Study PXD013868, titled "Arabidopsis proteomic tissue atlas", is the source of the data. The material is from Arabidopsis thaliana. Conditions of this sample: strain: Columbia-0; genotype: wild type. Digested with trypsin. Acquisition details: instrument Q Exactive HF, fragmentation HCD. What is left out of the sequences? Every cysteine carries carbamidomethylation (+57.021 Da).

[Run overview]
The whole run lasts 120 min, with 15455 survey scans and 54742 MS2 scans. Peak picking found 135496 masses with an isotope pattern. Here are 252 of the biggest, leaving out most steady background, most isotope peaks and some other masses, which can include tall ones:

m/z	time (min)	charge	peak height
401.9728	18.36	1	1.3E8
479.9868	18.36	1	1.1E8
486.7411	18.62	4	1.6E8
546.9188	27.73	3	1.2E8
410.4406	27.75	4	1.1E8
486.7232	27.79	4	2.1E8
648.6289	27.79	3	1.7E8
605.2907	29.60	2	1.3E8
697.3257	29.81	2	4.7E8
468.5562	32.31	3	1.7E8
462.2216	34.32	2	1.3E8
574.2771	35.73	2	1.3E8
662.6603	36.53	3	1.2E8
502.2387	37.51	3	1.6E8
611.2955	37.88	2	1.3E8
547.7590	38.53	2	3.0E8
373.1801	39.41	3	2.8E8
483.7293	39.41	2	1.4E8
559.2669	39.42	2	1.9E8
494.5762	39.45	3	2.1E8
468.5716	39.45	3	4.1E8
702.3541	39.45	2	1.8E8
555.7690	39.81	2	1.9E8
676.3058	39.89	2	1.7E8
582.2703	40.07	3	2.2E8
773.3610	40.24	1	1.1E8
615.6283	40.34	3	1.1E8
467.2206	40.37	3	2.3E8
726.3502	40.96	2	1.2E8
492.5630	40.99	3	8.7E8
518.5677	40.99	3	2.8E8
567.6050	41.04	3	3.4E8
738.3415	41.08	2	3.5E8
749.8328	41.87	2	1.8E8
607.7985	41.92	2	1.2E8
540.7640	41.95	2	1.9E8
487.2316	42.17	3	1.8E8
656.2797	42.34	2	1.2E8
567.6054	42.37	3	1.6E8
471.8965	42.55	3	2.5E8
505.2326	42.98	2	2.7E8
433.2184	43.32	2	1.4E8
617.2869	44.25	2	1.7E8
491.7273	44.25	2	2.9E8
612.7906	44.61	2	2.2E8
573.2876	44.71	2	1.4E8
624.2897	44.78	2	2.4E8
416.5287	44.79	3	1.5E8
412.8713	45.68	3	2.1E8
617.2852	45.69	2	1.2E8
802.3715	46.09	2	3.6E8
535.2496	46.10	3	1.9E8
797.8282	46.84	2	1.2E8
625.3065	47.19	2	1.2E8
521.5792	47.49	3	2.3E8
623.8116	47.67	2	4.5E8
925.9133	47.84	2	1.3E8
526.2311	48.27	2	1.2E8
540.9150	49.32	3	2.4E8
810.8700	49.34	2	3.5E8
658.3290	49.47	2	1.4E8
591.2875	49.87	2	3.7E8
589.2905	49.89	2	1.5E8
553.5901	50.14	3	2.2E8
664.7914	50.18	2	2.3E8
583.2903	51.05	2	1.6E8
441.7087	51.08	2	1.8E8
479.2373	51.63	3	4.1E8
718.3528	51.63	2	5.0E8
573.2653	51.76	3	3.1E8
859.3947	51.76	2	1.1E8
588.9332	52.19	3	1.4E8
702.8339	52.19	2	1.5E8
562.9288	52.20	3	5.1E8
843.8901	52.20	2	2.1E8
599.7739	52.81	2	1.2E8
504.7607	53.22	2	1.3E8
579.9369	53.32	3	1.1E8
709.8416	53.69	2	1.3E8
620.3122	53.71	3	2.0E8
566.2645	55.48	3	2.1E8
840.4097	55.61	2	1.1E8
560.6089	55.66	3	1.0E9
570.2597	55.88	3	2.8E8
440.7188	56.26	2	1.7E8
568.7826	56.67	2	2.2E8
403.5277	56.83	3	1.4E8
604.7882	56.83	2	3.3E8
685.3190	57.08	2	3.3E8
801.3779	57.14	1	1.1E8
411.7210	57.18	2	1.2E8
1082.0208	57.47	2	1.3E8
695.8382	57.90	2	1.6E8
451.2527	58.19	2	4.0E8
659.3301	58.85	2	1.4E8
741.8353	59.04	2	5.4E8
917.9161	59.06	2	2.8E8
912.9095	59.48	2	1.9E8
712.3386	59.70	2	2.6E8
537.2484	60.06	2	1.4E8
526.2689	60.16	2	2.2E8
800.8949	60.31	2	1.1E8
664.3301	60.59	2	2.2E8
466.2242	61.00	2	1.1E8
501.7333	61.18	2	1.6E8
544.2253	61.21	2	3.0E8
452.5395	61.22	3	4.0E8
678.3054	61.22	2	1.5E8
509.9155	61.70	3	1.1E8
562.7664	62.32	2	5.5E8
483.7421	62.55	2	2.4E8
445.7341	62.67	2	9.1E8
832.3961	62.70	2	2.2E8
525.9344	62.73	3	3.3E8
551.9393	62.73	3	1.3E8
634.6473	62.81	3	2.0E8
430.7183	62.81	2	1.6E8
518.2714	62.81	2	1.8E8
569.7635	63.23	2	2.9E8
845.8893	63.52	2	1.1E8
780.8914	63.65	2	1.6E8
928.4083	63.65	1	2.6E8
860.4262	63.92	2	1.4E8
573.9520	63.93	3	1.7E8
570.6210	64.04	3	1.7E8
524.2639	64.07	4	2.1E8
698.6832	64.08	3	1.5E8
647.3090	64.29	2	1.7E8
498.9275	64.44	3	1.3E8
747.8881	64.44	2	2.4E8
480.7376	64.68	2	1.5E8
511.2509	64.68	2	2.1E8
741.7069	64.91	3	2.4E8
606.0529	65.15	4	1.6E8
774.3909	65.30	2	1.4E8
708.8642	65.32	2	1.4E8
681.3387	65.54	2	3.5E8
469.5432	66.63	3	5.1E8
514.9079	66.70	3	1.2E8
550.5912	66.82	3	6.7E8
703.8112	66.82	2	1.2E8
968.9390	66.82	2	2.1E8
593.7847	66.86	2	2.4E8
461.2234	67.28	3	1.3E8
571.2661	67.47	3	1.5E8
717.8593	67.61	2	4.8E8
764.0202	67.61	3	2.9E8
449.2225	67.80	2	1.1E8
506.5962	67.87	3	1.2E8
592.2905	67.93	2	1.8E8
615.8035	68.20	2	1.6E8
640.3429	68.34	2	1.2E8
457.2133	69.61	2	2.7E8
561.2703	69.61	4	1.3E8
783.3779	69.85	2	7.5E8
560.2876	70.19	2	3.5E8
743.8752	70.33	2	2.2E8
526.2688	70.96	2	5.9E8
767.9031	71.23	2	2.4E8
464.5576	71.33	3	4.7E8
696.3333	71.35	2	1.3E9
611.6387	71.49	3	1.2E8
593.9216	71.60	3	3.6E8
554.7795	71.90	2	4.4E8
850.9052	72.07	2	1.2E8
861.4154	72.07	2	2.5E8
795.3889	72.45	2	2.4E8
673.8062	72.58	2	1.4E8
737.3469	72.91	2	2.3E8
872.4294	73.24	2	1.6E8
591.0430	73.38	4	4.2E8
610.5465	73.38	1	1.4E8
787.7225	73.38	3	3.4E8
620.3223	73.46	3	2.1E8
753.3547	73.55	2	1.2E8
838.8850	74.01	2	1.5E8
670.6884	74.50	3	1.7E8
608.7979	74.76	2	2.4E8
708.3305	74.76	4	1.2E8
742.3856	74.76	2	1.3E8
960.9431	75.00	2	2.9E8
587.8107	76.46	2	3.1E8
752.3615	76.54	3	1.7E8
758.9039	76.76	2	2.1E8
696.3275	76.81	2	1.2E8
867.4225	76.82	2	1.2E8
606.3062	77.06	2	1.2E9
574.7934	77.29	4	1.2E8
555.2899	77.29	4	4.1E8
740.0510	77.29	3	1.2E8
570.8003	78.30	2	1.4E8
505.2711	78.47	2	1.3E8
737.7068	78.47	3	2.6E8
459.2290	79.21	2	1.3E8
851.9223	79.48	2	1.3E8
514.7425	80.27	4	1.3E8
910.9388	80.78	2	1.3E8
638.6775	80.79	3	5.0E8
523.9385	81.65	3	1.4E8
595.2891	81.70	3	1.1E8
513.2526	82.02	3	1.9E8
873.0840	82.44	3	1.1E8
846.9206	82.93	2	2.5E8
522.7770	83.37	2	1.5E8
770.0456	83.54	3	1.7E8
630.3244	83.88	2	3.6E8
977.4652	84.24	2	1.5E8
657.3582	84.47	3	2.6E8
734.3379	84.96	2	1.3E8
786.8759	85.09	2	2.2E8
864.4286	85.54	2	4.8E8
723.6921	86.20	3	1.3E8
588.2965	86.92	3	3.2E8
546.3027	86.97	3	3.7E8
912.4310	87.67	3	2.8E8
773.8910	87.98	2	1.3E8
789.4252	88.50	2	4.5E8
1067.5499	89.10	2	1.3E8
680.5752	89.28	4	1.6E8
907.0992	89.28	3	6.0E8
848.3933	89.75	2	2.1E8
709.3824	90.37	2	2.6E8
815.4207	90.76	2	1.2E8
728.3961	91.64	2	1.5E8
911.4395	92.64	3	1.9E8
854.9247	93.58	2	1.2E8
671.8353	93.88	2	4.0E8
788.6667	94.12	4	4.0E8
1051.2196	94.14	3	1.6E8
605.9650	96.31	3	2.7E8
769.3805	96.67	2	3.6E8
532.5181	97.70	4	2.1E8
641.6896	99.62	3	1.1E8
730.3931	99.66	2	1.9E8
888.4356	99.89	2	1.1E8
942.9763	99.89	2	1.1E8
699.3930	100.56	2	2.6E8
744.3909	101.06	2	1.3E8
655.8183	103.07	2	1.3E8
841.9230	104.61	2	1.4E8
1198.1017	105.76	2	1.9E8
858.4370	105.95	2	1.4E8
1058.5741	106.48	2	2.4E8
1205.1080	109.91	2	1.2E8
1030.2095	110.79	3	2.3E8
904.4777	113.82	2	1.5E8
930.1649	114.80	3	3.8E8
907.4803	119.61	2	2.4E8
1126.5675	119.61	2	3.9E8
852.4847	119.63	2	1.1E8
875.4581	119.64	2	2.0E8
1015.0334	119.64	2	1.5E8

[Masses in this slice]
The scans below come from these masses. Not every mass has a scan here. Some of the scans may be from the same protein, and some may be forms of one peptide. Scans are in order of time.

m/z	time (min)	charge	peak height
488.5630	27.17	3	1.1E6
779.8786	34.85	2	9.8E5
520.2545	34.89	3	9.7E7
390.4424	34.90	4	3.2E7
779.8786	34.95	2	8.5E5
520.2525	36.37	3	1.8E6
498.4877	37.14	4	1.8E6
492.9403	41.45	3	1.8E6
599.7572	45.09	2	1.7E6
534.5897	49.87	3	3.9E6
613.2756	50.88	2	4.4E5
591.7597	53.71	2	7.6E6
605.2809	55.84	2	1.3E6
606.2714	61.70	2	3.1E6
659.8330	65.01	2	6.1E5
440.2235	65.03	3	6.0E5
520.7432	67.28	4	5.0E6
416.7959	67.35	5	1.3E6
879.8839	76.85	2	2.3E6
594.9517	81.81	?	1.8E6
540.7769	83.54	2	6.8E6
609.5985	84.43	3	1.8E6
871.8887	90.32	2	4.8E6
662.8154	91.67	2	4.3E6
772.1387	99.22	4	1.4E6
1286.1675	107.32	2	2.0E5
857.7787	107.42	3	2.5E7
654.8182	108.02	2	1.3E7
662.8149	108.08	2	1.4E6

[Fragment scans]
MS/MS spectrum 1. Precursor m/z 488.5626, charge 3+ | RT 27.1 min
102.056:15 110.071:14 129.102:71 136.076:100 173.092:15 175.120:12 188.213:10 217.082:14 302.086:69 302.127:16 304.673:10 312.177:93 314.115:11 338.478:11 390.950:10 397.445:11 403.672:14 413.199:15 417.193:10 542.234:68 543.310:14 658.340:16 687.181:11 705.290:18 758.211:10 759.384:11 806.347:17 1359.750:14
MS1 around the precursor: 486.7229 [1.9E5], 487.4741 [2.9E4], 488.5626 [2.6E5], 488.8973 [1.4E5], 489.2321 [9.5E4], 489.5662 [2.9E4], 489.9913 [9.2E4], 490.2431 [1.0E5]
Assignments:
| m/z | ion |
|---|---|
| 102.056 | imm. E |
| 110.071 | imm. H |
| 136.076 | imm. Y |
| 173.092 | TA internal |
| 175.120 | y1 |
| 217.082 | DT internal |
| 312.177 | y2 |
| 403.672 | y6^2 |
| 413.199 | b4-17 |
| 542.234 | y4 |
| 543.310 | b5 |
| 658.340 | b6 |
| 705.290 | y5 |
| 759.384 | b7 |
| 806.347 | y6 |
Candidates:
  KTAEIDTYDDHR - 0.99
From: 3-phosphoshikimate 1-carboxyvinyltransferase, chloroplastic (At2g45300, P05466)

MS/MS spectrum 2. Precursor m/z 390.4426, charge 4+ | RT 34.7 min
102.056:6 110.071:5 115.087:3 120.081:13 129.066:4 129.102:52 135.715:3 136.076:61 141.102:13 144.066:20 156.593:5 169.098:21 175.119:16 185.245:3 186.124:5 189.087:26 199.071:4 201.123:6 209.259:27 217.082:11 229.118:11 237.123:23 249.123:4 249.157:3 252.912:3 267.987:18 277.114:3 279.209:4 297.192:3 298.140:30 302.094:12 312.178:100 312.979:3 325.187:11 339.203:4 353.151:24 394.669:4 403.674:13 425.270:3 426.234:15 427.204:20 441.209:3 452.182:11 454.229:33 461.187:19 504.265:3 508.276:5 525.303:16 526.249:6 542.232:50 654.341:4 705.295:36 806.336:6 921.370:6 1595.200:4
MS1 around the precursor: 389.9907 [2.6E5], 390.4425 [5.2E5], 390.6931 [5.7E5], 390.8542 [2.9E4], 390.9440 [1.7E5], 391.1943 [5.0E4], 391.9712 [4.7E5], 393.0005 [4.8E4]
Assignments:
| m/z | ion |
|---|---|
| 102.056 | imm. E |
| 110.071 | imm. H |
| 136.076 | imm. Y |
| 141.102 | PA-28 internal |
| 156.593 | y2^2 |
| 169.098 | PA internal |
| 175.119 | y1 |
| 189.087 | DT-28 internal |
| 199.071 | DT-18 internal |
| 201.123 | ID-28 internal |
| 217.082 | DT internal |
| 229.118 | ID internal |
| 297.192 | KPA internal |
| 298.140 | PAE internal |
| 312.178 | y2 |
| 353.151 | y5^2 |
| 394.669 | y6-18^2 |
| 403.674 | y6^2 |
| 426.234 | KPAE internal |
| 427.204 | y3 |
| 452.182 | y7-18^2 |
| 461.187 | y7^2 |
| 508.276 | b5-17 |
| 525.303 | b5 |
| 526.249 | PAEID internal |
| 542.232 | y4 |
| 705.295 | y5 |
| 806.336 | y6 |
| 921.370 | y7 |
Candidates:
  VKPAEIDTYDDHR - 0.98
From: a variant or close relative of 3-phosphoshikimate 1-carboxyvinyltransferase, chloroplastic (At2g45300, P05466)

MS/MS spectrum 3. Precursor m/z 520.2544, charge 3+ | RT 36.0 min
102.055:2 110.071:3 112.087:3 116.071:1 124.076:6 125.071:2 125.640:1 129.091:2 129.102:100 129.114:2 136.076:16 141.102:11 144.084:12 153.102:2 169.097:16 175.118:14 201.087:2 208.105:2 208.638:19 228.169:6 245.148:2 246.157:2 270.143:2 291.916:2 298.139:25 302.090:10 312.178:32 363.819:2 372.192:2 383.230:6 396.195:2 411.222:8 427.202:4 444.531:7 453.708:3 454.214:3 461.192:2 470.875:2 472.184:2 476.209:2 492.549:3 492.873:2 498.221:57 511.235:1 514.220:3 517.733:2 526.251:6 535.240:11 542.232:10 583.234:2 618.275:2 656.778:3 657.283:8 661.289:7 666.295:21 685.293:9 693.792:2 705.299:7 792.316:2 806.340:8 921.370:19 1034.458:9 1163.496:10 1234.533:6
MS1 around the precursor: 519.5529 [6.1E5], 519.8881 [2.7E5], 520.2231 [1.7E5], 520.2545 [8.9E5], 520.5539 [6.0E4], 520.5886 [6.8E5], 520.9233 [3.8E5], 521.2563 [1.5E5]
Same neutral mass as scan 2, in a different charge state. Shared peaks include scan 2's y1, y2, y3, y4, y5, y6, y7 and y7^2.
Assignments:
| m/z | ion |
|---|---|
| 102.055 | imm. E |
| 110.071 | imm. H |
| 112.087 | imm. R-17 |
| 129.114 | imm. R |
| 136.076 | imm. Y |
| 175.118 | y1 |
| 228.169 | b2 |
| 298.139 | PAE internal |
| 312.178 | y2 |
| 411.222 | PAEI internal |
| 427.202 | y3 |
| 444.531 | y11^3 |
| 461.192 | y7^2 |
| 517.733 | y8^2 |
| 526.251 | PAEID internal |
| 542.232 | y4 |
| 657.283 | y11-18^2 |
| 666.295 | y11^2 |
| 705.299 | y5 |
| 806.340 | y6 |
| 921.370 | y7 |
| 1034.458 | y8 |
| 1163.496 | y9 |
| 1234.533 | y10 |
Candidates:
  VKPAEIDTYDDHR - 0.99
From: a variant or close relative of 3-phosphoshikimate 1-carboxyvinyltransferase, chloroplastic (At2g45300, P05466)

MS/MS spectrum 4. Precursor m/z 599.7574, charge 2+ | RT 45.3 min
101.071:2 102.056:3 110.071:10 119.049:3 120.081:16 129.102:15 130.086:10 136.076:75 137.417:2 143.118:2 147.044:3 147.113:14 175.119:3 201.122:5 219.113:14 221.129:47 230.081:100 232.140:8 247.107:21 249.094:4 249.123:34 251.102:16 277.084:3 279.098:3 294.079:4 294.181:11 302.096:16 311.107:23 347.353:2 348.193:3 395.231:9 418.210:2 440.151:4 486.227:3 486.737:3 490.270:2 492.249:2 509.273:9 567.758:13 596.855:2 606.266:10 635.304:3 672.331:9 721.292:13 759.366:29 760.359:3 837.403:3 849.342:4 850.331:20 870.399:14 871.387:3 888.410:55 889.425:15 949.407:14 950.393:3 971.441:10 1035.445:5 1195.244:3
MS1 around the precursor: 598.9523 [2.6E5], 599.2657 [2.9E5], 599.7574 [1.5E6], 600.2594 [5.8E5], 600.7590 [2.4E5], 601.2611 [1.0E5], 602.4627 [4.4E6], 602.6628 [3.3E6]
Assignments:
| m/z | ion |
|---|---|
| 102.056 | imm. E |
| 120.081 | imm. F |
| 129.102 | y1-18 |
| 130.086 | y1-17 |
| 136.076 | imm. Y |
| 147.113 | y1 |
| 247.107 | b2-64 |
| 294.181 | y2 |
| 311.107 | b2 |
| 395.231 | y3 |
| 440.151 | b3 |
| 492.249 | y4-17 |
| 509.273 | y4 |
| 567.758 | precursor-64^2 |
| 672.331 | y5 |
| 759.366 | y6 |
| 870.399 | y7-18 |
| 871.387 | y7-17 |
| 888.410 | y7 |
| 971.441 | y8-64 |
| 1035.445 | y8 |
Candidates:
  YM[Oxidation]ESYNTFK - 0.99
From: Protein KINESIN LIGHT CHAIN-RELATED 3 (KLCR3, F4HSX9)

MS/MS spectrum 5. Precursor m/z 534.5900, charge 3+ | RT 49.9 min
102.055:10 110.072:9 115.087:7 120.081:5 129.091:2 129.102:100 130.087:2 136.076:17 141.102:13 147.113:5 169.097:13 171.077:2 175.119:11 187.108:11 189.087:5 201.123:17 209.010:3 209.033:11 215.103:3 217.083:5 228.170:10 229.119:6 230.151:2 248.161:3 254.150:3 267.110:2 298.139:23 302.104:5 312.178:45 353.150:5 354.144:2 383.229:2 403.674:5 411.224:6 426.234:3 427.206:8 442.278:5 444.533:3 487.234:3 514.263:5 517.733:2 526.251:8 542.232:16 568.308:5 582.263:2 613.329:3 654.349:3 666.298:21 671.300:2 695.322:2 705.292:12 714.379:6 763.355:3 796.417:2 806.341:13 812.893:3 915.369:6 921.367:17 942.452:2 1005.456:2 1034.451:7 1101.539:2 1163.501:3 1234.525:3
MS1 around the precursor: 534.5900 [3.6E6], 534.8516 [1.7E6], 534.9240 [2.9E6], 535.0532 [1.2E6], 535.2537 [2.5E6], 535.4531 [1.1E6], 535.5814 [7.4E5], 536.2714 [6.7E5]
Compared with scan 3, this peptide measures about 43.01 Da heavier. Shared peaks include scan 3's y6, y7, y8, y8^2, y9, y10, y11^2 and y11^3.
Assignments:
| m/z | ion |
|---|---|
| 102.055 | imm. E |
| 110.072 | imm. H |
| 115.087 | a1 |
| 136.076 | imm. Y |
| 175.119 | y1 |
| 254.150 | b2-17 |
| 298.139 | PAE internal |
| 312.178 | y2 |
| 353.150 | y5^2 |
| 403.674 | y6^2 |
| 411.224 | PAEI internal |
| 426.234 | KPAE internal |
| 427.206 | y3 |
| 444.533 | y11^3 |
| 487.234 | y12^3 |
| 517.733 | y8^2 |
| 526.251 | PAEID internal |
| 542.232 | y4 |
| 568.308 | b5 |
| 666.298 | y11^2 |
| 705.292 | y5 |
| 796.417 | b7 |
| 806.341 | y6 |
| 921.367 | y7 |
| 1034.451 | y8 |
| 1163.501 | y9 |
| 1234.525 | y10 |
Candidates:
  [Carbamyl]-VKPAEIDTYDDHR - 0.90
From: a variant or close relative of 3-phosphoshikimate 1-carboxyvinyltransferase, chloroplastic (At2g45300, P05466)

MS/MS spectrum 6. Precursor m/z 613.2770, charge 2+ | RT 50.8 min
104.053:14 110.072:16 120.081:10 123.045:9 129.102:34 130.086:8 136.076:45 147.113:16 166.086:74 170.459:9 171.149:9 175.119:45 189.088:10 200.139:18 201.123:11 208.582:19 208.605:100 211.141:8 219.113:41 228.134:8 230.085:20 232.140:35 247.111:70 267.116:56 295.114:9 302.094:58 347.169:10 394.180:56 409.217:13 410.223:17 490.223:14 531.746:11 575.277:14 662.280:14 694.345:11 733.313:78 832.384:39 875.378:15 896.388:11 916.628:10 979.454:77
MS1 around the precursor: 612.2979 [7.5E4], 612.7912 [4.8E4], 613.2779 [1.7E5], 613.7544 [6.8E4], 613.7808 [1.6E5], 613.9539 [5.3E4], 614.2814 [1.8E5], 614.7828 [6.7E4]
Assignments:
| m/z | ion |
|---|---|
| 104.053 | imm. M |
| 120.081 | imm. F |
| 175.119 | y1 |
| 219.113 | a2 |
| 228.134 | VAG internal |
| 247.111 | b2 |
| 267.116 | M[Oxidation]F-28 internal |
| 295.114 | M[Oxidation]F internal |
| 394.180 | b3 |
| 490.223 | y4 |
| 662.280 | y6 |
| 733.313 | y7 |
| 832.384 | y8 |
| 979.454 | y9 |
Candidates:
  VM[Oxidation]FVAGDGEER - 0.99
From: Probable inactive purple acid phosphatase 2 (PAP2, Q9LMG7)

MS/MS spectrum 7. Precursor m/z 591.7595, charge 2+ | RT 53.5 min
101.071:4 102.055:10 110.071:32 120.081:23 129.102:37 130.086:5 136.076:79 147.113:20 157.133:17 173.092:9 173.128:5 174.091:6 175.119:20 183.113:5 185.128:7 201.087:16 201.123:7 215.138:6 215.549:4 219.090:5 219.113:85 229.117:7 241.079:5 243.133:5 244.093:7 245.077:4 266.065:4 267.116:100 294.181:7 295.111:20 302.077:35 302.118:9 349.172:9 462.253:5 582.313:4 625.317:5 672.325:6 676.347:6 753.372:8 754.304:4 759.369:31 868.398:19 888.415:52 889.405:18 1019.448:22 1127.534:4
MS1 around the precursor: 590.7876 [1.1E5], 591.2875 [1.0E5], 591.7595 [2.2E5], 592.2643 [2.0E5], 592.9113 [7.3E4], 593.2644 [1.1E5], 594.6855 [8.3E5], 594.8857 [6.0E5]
Against scan 4, the neutral mass is about 16.00 Da lighter. Recurring here: scan 4's y1, y2, y6 and y7. Shifted by that mass: that scan's b2 to 295.111, y8 to 1019.448.
Assignments:
| m/z | ion |
|---|---|
| 102.055 | imm. E |
| 120.081 | imm. F |
| 129.102 | y1-18 |
| 130.086 | y1-17 |
| 136.076 | imm. Y |
| 147.113 | y1 |
| 267.116 | a2 |
| 294.181 | y2 |
| 295.111 | b2 |
| 759.369 | y6 |
| 888.415 | y7 |
| 1019.448 | y8 |
Candidates:
  YMESYNTFK - 0.99
From: Protein KINESIN LIGHT CHAIN-RELATED 3 (KLCR3, F4HSX9)
Likely interfering peptide: EAIDGAYIDSK, charge 2, m/z 591.29; its peaks: b2 201.087, y3 349.172, y4 462.253, y5 625.317, y7 753.372, y8 868.398

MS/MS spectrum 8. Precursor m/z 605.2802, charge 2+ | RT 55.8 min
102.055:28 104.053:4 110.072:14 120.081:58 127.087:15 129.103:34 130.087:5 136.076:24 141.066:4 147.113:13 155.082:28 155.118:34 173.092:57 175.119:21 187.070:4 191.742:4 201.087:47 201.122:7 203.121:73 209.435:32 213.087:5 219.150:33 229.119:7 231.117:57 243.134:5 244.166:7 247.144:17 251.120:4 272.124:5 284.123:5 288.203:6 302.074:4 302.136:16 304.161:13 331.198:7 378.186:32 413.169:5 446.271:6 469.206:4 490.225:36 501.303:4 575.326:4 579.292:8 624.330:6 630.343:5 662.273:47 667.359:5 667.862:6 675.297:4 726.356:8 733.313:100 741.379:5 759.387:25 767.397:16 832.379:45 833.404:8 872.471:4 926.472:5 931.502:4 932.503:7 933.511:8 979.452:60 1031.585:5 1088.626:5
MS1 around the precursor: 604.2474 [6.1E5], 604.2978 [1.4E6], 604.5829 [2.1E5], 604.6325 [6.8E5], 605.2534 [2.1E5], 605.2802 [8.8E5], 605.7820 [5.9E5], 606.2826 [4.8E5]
Compared with scan 6, the neutral mass is about 15.99 Da lighter. Recurring here: scan 6's y1, y4, y6, y7, y8 and y9. Shifted by that mass: that scan's b2 to 231.117, b3 to 378.186.
Assignments:
| m/z | ion |
|---|---|
| 102.055 | imm. E |
| 104.053 | imm. M |
| 120.081 | imm. F |
| 175.119 | y1 |
| 187.070 | GE internal |
| 203.121 | a2 |
| 219.150 | FV-28 internal |
| 231.117 | b2 |
| 247.144 | FV internal |
| 304.161 | y2 |
| 378.186 | b3 |
| 490.225 | y4 |
| 662.273 | y6 |
| 733.313 | y7 |
| 832.379 | y8 |
| 979.452 | y9 |
Candidates:
  VMFVAGDGEER - 0.99
From: Probable inactive purple acid phosphatase 2 (PAP2, Q9LMG7)

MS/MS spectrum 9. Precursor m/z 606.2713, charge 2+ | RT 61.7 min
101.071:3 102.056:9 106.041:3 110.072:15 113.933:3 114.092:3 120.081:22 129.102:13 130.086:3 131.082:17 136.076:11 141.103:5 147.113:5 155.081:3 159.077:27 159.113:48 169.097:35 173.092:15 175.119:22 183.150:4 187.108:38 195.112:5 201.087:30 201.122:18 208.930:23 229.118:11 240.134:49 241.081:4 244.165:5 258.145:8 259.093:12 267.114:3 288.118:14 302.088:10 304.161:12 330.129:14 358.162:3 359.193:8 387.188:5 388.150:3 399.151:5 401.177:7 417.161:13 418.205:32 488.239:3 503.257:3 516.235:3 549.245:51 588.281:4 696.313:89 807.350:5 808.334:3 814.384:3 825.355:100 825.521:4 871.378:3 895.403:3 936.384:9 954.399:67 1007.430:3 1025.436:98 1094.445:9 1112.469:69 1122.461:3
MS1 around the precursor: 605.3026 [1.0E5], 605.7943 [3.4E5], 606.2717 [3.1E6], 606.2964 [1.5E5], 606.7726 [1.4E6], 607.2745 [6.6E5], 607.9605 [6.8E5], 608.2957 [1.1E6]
Assignments:
| m/z | ion |
|---|---|
| 102.056 | imm. E |
| 120.081 | imm. F |
| 131.082 | SA-28 internal |
| 159.077 | SA internal |
| 159.113 | a2 |
| 169.097 | b2-18 |
| 173.092 | AE-28 internal |
| 175.119 | y1 |
| 187.108 | b2 |
| 201.087 | AE internal |
| 240.134 | b3-18 |
| 241.081 | EE-18 internal |
| 258.145 | b3 |
| 259.093 | EE internal |
| 288.118 | SAE internal |
| 304.161 | y2 |
| 330.129 | AEE internal |
| 359.193 | a4 |
| 387.188 | b4 |
| 401.177 | y3-17 |
| 417.161 | SAEE internal |
| 418.205 | y3 |
| 488.239 | a5 |
| 516.235 | b5 |
| 549.245 | y4 |
| 696.313 | y5 |
| 807.350 | y6-18 |
| 808.334 | y6-17 |
| 825.355 | y6 |
| 936.384 | y7-18 |
| 954.399 | y7 |
| 1007.430 | y8-18 |
| 1025.436 | y8 |
| 1112.469 | y9 |
Candidates:
  VSAEEFMNER - 0.99
From: START domain-containing protein (AN1_LOCUS5479, A0A654EL19)

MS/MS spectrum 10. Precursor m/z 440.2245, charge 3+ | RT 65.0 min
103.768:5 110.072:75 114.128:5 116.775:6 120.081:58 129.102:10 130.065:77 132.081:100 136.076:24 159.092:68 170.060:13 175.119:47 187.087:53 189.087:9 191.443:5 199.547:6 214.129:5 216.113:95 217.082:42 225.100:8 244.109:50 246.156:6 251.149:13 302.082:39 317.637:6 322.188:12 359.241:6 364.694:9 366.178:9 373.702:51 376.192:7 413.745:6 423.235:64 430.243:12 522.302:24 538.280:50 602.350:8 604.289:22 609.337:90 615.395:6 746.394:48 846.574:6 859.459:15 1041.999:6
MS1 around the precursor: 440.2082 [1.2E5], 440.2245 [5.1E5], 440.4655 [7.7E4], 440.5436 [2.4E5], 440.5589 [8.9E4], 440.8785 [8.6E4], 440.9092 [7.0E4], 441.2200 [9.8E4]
Assignments:
| m/z | ion |
|---|---|
| 110.072 | imm. H |
| 136.076 | imm. Y |
| 159.092 | imm. W |
| 175.119 | y1 |
| 189.087 | SE-28 internal |
| 216.113 | a2 |
| 217.082 | SE internal |
| 225.100 | HS internal |
| 244.109 | b2 |
| 246.156 | y2 |
| 251.149 | IH internal |
| 359.241 | y3 |
| 364.694 | y6-18^2 |
| 373.702 | y6^2 |
| 430.243 | y7^2 |
| 522.302 | y4 |
| 538.280 | y9^2 |
| 609.337 | y5 |
| 746.394 | y6 |
Candidates:
  GWSEIHSYIAR - 0.99
From: Probable inactive purple acid phosphatase 2 (PAP2, Q9LMG7)

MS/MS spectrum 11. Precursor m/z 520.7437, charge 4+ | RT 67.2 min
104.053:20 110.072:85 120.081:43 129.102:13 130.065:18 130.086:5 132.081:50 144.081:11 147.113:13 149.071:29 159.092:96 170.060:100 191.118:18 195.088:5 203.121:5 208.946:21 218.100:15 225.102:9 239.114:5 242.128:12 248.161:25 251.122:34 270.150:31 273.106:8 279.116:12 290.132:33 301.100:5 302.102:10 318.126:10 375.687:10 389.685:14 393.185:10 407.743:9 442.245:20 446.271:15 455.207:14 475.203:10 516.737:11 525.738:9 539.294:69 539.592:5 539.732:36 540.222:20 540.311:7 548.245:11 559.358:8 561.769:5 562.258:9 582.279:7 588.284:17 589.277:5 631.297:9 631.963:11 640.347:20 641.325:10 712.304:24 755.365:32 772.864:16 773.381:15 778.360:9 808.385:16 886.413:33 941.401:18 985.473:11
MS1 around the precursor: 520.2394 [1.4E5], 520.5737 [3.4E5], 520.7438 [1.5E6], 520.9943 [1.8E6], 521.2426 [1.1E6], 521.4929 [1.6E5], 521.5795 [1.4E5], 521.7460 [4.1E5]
Assignments:
| m/z | ion |
|---|---|
| 104.053 | imm. M |
| 110.072 | imm. H |
| 120.081 | imm. F |
| 129.102 | y1-18 |
| 130.086 | y1-17 |
| 147.113 | y1 |
| 159.092 | imm. W |
| 195.088 | GH internal |
| 239.114 | HT internal |
| 248.161 | y2 |
| 251.122 | MF-28 internal |
| 270.150 | y5^2 |
| 279.116 | MF internal |
| 290.132 | a2 |
| 318.126 | b2 |
| 393.185 | TPGH internal |
| 442.245 | y4 |
| 539.294 | y5 |
| 548.245 | b9^2 |
| 561.769 | y10^2 |
| 588.284 | y16^3 |
| 631.963 | y17^3 |
| 640.347 | y6 |
| 712.304 | b6-18 |
| 755.365 | y7 |
| 772.864 | y14^2 |
| 808.385 | y15^2 |
| 886.413 | y8 |
| 985.473 | y9 |
Candidates:
  WMFAGHEVHVMDTPGHTK - 0.99
From: Hydroxyacylglutathione hydrolase 2, mitochondrial (At2g31350, Q9SID3)

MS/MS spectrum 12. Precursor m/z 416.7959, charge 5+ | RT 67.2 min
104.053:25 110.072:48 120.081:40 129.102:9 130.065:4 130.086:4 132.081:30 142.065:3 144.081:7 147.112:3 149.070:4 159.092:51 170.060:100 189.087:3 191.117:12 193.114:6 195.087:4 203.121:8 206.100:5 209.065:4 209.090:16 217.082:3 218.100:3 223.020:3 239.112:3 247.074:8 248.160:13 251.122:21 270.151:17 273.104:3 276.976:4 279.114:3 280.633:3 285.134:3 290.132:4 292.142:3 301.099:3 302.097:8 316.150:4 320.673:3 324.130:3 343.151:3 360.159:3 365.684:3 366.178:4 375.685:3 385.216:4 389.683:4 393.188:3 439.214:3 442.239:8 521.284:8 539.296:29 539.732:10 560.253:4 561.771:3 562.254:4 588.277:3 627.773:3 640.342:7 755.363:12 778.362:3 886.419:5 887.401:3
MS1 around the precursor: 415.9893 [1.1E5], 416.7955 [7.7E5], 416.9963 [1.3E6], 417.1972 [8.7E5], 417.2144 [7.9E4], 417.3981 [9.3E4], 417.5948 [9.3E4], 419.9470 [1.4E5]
The same neutral mass as scan 11, in a different charge state and at about the same time. The peaks in common include that scan's y4, y5, y5^2, y6, y7, y8, y10^2 and y16^3.
Assignments:
| m/z | ion |
|---|---|
| 104.053 | imm. M |
| 110.072 | imm. H |
| 120.081 | imm. F |
| 129.102 | y1-18 |
| 130.086 | y1-17 |
| 147.112 | y1 |
| 159.092 | imm. W |
| 189.087 | DT-28 internal |
| 193.114 | y3^2 |
| 195.087 | GH internal |
| 217.082 | DT internal |
| 239.112 | HT internal |
| 247.074 | MD internal |
| 248.160 | y2 |
| 251.122 | MF-28 internal |
| 270.151 | y5^2 |
| 279.114 | MF internal |
| 290.132 | a2 |
| 292.142 | PGH internal |
| 320.673 | y6^2 |
| 324.130 | GHE internal |
| 366.178 | HEV internal |
| 385.216 | y3 |
| 393.188 | TPGH internal |
| 442.239 | y4 |
| 521.284 | y5-18 |
| 539.296 | y5 |
| 561.771 | y10^2 |
| 588.277 | y16^3 |
| 640.342 | y6 |
| 755.363 | y7 |
| 886.419 | y8 |
Candidates:
  WMFAGHEVHVMDTPGHTK - 0.99
From: Hydroxyacylglutathione hydrolase 2, mitochondrial (At2g31350, Q9SID3)

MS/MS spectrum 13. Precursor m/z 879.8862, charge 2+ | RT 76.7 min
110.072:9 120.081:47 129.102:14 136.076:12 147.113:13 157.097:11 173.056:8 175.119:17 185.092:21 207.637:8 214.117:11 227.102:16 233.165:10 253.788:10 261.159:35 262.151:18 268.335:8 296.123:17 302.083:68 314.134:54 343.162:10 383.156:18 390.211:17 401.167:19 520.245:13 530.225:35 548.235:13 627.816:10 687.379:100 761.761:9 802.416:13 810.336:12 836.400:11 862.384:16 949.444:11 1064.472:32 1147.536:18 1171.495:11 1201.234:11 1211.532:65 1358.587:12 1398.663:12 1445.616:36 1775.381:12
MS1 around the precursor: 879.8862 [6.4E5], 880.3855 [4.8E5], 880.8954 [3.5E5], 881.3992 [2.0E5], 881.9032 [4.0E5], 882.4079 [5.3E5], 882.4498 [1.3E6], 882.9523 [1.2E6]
Assignments:
| m/z | ion |
|---|---|
| 120.081 | imm. F |
| 157.097 | a2 |
| 175.119 | y1 |
| 185.092 | b2 |
| 227.102 | PE internal |
| 262.151 | y2 |
| 296.123 | b3-18 |
| 314.134 | b3 |
| 383.156 | b4-18 |
| 390.211 | y3 |
| 401.167 | b4 |
| 530.225 | b5-18 |
| 548.235 | b5 |
| 687.379 | y6 |
| 802.416 | y7 |
| 810.336 | b7 |
| 949.444 | y8 |
| 1064.472 | y9 |
| 1147.536 | y10-64 |
| 1211.532 | y10 |
| 1358.587 | y11 |
| 1445.616 | y12 |
Candidates:
  SPESFFDM[Oxidation]DPSLQSR - 0.99
From: Decapping 5-like protein (DCP5-L, Q9FH77)

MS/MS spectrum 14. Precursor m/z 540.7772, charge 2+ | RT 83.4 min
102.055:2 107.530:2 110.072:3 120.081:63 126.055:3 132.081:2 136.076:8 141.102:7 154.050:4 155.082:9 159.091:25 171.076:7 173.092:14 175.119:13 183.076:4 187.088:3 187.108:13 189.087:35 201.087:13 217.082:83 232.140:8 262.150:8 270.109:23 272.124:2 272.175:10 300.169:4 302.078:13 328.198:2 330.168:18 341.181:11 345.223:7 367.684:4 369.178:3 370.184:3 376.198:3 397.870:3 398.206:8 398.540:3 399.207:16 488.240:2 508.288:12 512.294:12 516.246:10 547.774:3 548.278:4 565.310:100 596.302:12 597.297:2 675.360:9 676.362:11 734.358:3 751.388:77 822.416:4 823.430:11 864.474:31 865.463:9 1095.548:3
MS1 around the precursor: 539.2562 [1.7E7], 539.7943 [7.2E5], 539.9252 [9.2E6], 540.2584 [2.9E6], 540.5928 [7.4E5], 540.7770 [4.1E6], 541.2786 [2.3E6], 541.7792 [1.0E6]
Assignments:
| m/z | ion |
|---|---|
| 102.055 | imm. E |
| 136.076 | imm. Y |
| 159.091 | imm. W |
| 175.119 | y1 |
| 189.087 | a2 |
| 217.082 | b2 |
| 232.140 | y2 |
| 272.175 | LW-28 internal |
| 300.169 | LW internal |
| 328.198 | y3-17 |
| 330.168 | b3 |
| 345.223 | y3 |
| 367.684 | y6-17^2 |
| 376.198 | y6^2 |
| 508.288 | y4 |
| 516.246 | b4 |
| 548.278 | y5-17 |
| 565.310 | y5 |
| 734.358 | y6-17 |
| 751.388 | y6 |
| 864.474 | y7 |
Candidates:
  SELWGYLGR - 0.99
From: Decapping 5-like protein (DCP5-L, Q9FH77)

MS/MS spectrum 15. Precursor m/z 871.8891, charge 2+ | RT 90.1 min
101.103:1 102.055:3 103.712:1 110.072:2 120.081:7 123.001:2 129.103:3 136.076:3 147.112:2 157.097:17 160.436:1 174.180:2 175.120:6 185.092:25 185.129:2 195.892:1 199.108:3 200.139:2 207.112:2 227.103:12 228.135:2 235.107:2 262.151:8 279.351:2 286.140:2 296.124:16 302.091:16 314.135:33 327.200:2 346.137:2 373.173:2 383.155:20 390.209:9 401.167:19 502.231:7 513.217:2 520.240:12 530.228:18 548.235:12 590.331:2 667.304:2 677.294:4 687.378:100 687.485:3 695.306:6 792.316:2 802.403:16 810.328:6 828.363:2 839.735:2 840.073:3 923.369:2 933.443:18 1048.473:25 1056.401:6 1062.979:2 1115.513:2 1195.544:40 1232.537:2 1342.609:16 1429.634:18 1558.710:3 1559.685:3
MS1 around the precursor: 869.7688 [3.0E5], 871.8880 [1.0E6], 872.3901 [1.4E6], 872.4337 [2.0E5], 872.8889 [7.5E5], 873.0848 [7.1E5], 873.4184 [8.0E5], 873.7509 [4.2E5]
Compared with scan 13, this peptide measures about 15.99 Da lighter. The peaks in common include that scan's b4, b5, b7, y1, y2, y3, y6 and y7. Moved by the same mass: scan 13's y8 to 933.443, y9 to 1048.473, y10 to 1195.544, y11 to 1342.609, y12 to 1429.634.
Assignments:
| m/z | ion |
|---|---|
| 102.055 | imm. E |
| 120.081 | imm. F |
| 157.097 | a2 |
| 175.120 | y1 |
| 185.092 | b2 |
| 199.108 | PE-28 internal |
| 207.112 | SF-28 internal |
| 227.103 | PE internal |
| 235.107 | SF internal |
| 262.151 | y2 |
| 286.140 | a3 |
| 296.124 | b3-18 |
| 314.135 | b3 |
| 373.173 | a4 |
| 383.155 | b4-18 |
| 390.209 | y3 |
| 401.167 | b4 |
| 520.240 | a5 |
| 530.228 | b5-18 |
| 548.235 | b5 |
| 590.331 | y5 |
| 677.294 | b6-18 |
| 687.378 | y6 |
| 695.306 | b6 |
| 792.316 | b7-18 |
| 802.403 | y7 |
| 810.328 | b7 |
| 828.363 | y14^2 |
| 923.369 | b8-18 |
| 933.443 | y8 |
| 1048.473 | y9 |
| 1056.401 | b9 |
| 1195.544 | y10 |
| 1342.609 | y11 |
| 1429.634 | y12 |
Candidates:
  SPESFFDMDPSLQSR - 0.99
From: Decapping 5-like protein (DCP5-L, Q9FH77)

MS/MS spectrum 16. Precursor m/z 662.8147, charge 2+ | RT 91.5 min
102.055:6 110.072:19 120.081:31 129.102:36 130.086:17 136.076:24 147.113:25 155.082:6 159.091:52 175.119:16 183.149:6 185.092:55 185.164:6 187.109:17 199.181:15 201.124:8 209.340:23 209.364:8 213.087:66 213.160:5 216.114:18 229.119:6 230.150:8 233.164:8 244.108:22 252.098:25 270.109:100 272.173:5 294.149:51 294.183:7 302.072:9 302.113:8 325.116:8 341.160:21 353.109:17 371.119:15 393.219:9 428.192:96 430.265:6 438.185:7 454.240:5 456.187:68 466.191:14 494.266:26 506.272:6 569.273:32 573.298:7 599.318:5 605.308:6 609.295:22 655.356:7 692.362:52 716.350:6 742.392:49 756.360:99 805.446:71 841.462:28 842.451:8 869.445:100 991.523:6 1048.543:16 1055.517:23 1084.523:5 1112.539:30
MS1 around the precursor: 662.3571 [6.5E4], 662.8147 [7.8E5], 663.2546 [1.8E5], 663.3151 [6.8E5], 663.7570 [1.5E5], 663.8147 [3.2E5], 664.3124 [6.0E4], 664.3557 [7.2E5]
Assignments:
| m/z | ion |
|---|---|
| 120.081 | imm. F |
| 129.102 | y1-18 |
| 130.086 | y1-17 |
| 147.113 | y1 |
| 155.082 | PG internal |
| 159.091 | imm. W |
| 185.092 | a2 |
| 201.124 | TV internal |
| 213.087 | b2 |
| 216.114 | GW-28 internal |
| 230.150 | y2-64 |
| 244.108 | GW internal |
| 252.098 | b3-18 |
| 270.109 | b3 |
| 294.149 | y2 |
| 341.160 | PGW internal |
| 393.219 | y3 |
| 428.192 | a4 |
| 430.265 | y4-64 |
| 438.185 | b4-18 |
| 456.187 | b4 |
| 494.266 | y4 |
| 569.273 | b5 |
| 605.308 | y10^2 |
| 609.295 | y5 |
| 692.362 | y6-64 |
| 716.350 | b6 |
| 756.360 | y6 |
| 805.446 | y7-64 |
| 869.445 | y7 |
| 991.523 | y8-64 |
| 1048.543 | y9-64 |
| 1055.517 | y8 |
| 1112.539 | y9 |
Candidates:
  DPGWIFDTVM[Oxidation]K - 0.99
From: Probable inactive purple acid phosphatase 2 (PAP2, Q9LMG7)

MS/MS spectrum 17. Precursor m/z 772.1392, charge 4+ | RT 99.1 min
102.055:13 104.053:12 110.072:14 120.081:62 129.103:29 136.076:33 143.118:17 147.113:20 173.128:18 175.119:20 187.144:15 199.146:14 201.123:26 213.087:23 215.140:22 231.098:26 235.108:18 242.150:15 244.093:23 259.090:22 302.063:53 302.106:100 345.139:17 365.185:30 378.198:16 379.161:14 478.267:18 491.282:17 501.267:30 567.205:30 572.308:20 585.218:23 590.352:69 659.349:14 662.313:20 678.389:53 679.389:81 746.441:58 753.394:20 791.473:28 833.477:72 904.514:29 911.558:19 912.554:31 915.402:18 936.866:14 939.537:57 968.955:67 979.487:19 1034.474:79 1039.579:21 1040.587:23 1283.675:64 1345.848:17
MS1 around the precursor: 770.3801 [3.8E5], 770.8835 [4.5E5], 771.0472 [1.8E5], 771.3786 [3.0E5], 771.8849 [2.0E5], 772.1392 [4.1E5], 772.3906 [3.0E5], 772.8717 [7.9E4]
Assignments:
| m/z | ion |
|---|---|
| 102.055 | imm. E |
| 104.053 | imm. M |
| 110.072 | imm. H |
| 120.081 | imm. F |
| 129.103 | y1-18 |
| 147.113 | y1 |
| 187.144 | a2 |
| 215.140 | b2 |
| 378.198 | y4 |
| 491.282 | y5 |
| 590.352 | y6 |
| 746.441 | y8 |
| 833.477 | y9 |
| 904.514 | y10 |
| 968.955 | b18^2 |
| 1034.474 | b19^2 |
Candidates:
  LTVSFVGNHDGEVHDTVEMLASGVVISGSK as its M+1 isotope - 0.90
From: Probable inactive purple acid phosphatase 2 (PAP2, Q9LMG7)

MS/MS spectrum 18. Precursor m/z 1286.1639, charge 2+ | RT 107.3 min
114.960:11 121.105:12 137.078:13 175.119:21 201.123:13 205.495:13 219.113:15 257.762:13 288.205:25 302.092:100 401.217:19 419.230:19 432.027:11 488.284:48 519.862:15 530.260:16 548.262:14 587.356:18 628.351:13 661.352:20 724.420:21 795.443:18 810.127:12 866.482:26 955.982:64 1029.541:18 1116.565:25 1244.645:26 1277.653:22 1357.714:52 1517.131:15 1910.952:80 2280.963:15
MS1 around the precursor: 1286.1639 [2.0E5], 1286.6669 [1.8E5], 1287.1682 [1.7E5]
Assignments:
| m/z | ion |
|---|---|
| 175.119 | y1 |
| 201.123 | LS internal |
| 219.113 | b2 |
| 288.205 | y2 |
| 401.217 | b4-18 |
| 419.230 | b4 |
| 488.284 | y4 |
| 587.356 | y5 |
| 661.352 | b6 |
| 724.420 | y6 |
| 795.443 | y7 |
| 866.482 | y8 |
| 955.982 | y17^2 |
| 1029.541 | y9 |
| 1116.565 | y10 |
| 1244.645 | y11 |
| 1277.653 | precursor-17^2 |
| 1357.714 | y12 |
| 1910.952 | y17 |
Candidates:
  FALSLEPNNEVLQSYAAHVAELR - 0.98
From: Hydroxyacylglutathione hydrolase 2, mitochondrial (At2g31350, Q9SID3)

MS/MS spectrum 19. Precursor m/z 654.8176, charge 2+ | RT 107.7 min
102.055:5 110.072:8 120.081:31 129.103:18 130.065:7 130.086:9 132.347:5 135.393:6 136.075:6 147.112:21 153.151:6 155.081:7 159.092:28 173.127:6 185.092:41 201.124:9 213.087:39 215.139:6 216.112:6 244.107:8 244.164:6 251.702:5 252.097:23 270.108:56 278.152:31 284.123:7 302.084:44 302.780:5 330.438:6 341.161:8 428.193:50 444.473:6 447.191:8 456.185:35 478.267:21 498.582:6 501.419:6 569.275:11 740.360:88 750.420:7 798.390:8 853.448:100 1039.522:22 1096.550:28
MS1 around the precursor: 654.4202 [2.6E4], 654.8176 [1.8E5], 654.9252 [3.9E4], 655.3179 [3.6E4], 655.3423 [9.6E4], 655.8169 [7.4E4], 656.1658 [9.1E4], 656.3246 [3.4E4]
Compared with scan 16, this peptide measures about 15.99 Da lighter. Recurring here: scan 16's b2, b3, b4, b5 and y1. Shifted by that mass: that scan's y2 to 278.152, y4 to 478.267, y6 to 740.360, y7 to 853.448, y8 to 1039.522.
Assignments:
| m/z | ion |
|---|---|
| 120.081 | imm. F |
| 129.103 | y1-18 |
| 130.086 | y1-17 |
| 147.112 | y1 |
| 155.081 | PG internal |
| 159.092 | imm. W |
| 173.127 | TV-28 internal |
| 185.092 | a2 |
| 201.124 | TV internal |
| 213.087 | b2 |
| 216.112 | GW-28 internal |
| 244.107 | GW internal |
| 252.097 | b3-18 |
| 270.108 | b3 |
| 278.152 | y2 |
| 341.161 | PGW internal |
| 428.193 | a4 |
| 447.191 | DTVM internal |
| 456.185 | b4 |
| 478.267 | y4 |
| 569.275 | b5 |
| 740.360 | y6 |
| 853.448 | y7 |
| 1039.522 | y8 |
| 1096.550 | y9 |
Candidates:
  DPGWIFDTVMK - 0.99
From: Probable inactive purple acid phosphatase 2 (PAP2, Q9LMG7)

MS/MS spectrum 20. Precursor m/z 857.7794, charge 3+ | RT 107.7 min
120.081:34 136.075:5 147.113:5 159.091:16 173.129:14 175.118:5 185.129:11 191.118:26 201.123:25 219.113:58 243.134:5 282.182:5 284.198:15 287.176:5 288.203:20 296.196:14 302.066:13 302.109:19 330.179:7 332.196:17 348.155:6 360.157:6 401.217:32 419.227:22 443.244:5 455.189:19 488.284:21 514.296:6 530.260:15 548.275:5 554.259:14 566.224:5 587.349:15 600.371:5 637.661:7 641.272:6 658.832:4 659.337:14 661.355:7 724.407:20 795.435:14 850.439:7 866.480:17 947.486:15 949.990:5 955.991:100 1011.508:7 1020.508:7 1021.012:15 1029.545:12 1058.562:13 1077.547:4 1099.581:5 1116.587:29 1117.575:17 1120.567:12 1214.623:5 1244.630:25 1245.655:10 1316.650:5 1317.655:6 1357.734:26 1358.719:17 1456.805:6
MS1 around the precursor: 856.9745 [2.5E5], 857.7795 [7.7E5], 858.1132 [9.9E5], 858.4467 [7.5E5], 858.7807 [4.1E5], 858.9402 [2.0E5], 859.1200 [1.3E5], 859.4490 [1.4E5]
Same neutral mass as scan 18, at another charge and at about the same time. The peaks in common include scan 18's y6, y7, y8, y9, y10, y11, y12 and y17^2.
Assignments:
| m/z | ion |
|---|---|
| 120.081 | imm. F |
| 136.075 | imm. Y |
| 173.129 | LS-28 internal |
| 175.118 | y1 |
| 185.129 | AL internal |
| 191.118 | a2 |
| 201.123 | LS internal |
| 219.113 | b2 |
| 243.134 | LE internal |
| 288.203 | y2 |
| 332.196 | b3 |
| 401.217 | b4-18 |
| 419.227 | b4 |
| 455.189 | EPNN internal |
| 488.284 | y4 |
| 514.296 | b5-18 |
| 554.259 | PNNEV internal |
| 587.349 | y5 |
| 661.355 | b6 |
| 724.407 | y6 |
| 795.435 | y7 |
| 850.439 | y15^2 |
| 866.480 | y8 |
| 947.486 | y17-17^2 |
| 955.991 | y17^2 |
| 1011.508 | y18-18^2 |
| 1020.508 | y18^2 |
| 1021.012 | y18^2 M+1 |
| 1029.545 | y9 |
| 1116.587 | y10 |
| 1120.567 | y20^2 |
| 1244.630 | y11 |
| 1357.734 | y12 |
| 1456.805 | y13 |
Candidates:
  FALSLEPNNEVLQSYAAHVAELR - 0.99
From: Hydroxyacylglutathione hydrolase 2, mitochondrial (At2g31350, Q9SID3)

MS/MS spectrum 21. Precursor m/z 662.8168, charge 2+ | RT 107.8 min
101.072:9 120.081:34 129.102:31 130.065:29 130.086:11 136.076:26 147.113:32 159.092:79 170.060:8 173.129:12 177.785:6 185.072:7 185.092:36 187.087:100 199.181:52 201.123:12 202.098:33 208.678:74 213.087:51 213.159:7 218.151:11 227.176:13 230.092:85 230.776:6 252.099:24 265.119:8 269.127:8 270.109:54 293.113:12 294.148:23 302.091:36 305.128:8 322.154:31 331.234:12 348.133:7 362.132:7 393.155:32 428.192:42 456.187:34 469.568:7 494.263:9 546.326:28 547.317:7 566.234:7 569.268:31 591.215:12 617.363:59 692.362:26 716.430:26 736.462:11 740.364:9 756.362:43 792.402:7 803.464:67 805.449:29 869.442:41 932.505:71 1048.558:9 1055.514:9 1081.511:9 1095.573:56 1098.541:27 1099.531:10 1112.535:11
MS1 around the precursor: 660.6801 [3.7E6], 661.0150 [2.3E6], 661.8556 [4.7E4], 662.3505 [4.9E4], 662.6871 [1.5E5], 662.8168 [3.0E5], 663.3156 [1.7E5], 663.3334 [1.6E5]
The same precursor as scan 16, but 16 min later. Shared peaks include scan 16's b5, y1, y2, y4, y6, y7, y8 and y9.
Assignments:
| m/z | ion |
|---|---|
| 120.081 | imm. F |
| 129.102 | y1-18 |
| 130.086 | y1-17 |
| 147.113 | y1 |
| 159.092 | imm. W |
| 185.092 | a2 |
| 213.087 | b2 |
| 252.099 | b3-18 |
| 270.109 | b3 |
| 294.148 | y2 |
| 428.192 | a4 |
| 456.187 | b4 |
| 494.263 | y4 |
| 569.268 | b5 |
| 692.362 | y6-64 |
| 756.362 | y6 |
| 805.449 | y7-64 |
| 869.442 | y7 |
| 1055.514 | y8 |
| 1112.535 | y9 |
Candidates:
  DPGWIFDTVM[Oxidation]K - 0.99
From: Probable inactive purple acid phosphatase 2 (PAP2, Q9LMG7)

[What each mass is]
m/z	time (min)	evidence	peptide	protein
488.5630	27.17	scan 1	KTAEIDTYDDHR	At2g45300
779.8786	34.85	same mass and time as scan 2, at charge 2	VKPAEIDTYDDHR	a variant or close relative of At2g45300
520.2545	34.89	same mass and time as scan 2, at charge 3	VKPAEIDTYDDHR	a variant or close relative of At2g45300
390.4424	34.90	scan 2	VKPAEIDTYDDHR	a variant or close relative of At2g45300
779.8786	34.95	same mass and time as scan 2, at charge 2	VKPAEIDTYDDHR	a variant or close relative of At2g45300
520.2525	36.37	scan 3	VKPAEIDTYDDHR	a variant or close relative of At2g45300
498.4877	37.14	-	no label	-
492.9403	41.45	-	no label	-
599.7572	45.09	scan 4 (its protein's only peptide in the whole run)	YM[Oxidation]ESYNTFK	KLCR3 (rests on one peptide)
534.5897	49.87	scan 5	[Carbamyl]-VKPAEIDTYDDHR	a variant or close relative of At2g45300
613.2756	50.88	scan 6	VM[Oxidation]FVAGDGEER	PAP2
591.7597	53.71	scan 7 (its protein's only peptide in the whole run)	YMESYNTFK	KLCR3 (rests on one peptide)
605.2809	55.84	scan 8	VMFVAGDGEER	PAP2
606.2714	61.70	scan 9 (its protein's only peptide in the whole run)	VSAEEFMNER	START domain-containing protein (A0A654EL19) (rests on one peptide)
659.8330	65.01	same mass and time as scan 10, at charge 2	GWSEIHSYIAR	PAP2
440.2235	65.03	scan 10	GWSEIHSYIAR	PAP2
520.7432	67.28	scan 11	WMFAGHEVHVMDTPGHTK	At2g31350
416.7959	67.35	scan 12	WMFAGHEVHVMDTPGHTK	At2g31350
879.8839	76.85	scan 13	SPESFFDM[Oxidation]DPSLQSR	DCP5-L
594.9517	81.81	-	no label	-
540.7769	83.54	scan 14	SELWGYLGR	DCP5-L
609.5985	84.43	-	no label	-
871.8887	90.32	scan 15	SPESFFDMDPSLQSR	DCP5-L
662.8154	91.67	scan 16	DPGWIFDTVM[Oxidation]K	PAP2
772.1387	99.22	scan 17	LTVSFVGNHDGEVHDTVEMLASGVVISGSK as its M+1 isotope	PAP2
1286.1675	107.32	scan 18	FALSLEPNNEVLQSYAAHVAELR	At2g31350
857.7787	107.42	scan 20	FALSLEPNNEVLQSYAAHVAELR	At2g31350
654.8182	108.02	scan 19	DPGWIFDTVMK	PAP2
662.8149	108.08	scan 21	DPGWIFDTVM[Oxidation]K	PAP2

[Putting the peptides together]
- Scans 1, 2, 3 and 5: 2 peptides of 3-phosphoshikimate 1-carboxyvinyltransferase, chloroplastic (At2g45300, P05466) or of its close relatives.
- Scans 6, 8, 10, 16, 17, 19 and 21: 4 peptides of Probable inactive purple acid phosphatase 2 (PAP2, Q9LMG7). These scans cover residues 161-171, 211-221, 239-249 and 559-588 of its 656 residues.
- Scans 11, 12, 18 and 20: 2 peptides of Hydroxyacylglutathione hydrolase 2, mitochondrial (At2g31350, Q9SID3). These scans cover residues 167-184 and 248-270 of its 324 residues.
- Scans 13, 14 and 15: 2 peptides of Decapping 5-like protein (DCP5-L, Q9FH77). These scans cover residues 360-374 and 443-451 of its 571 residues.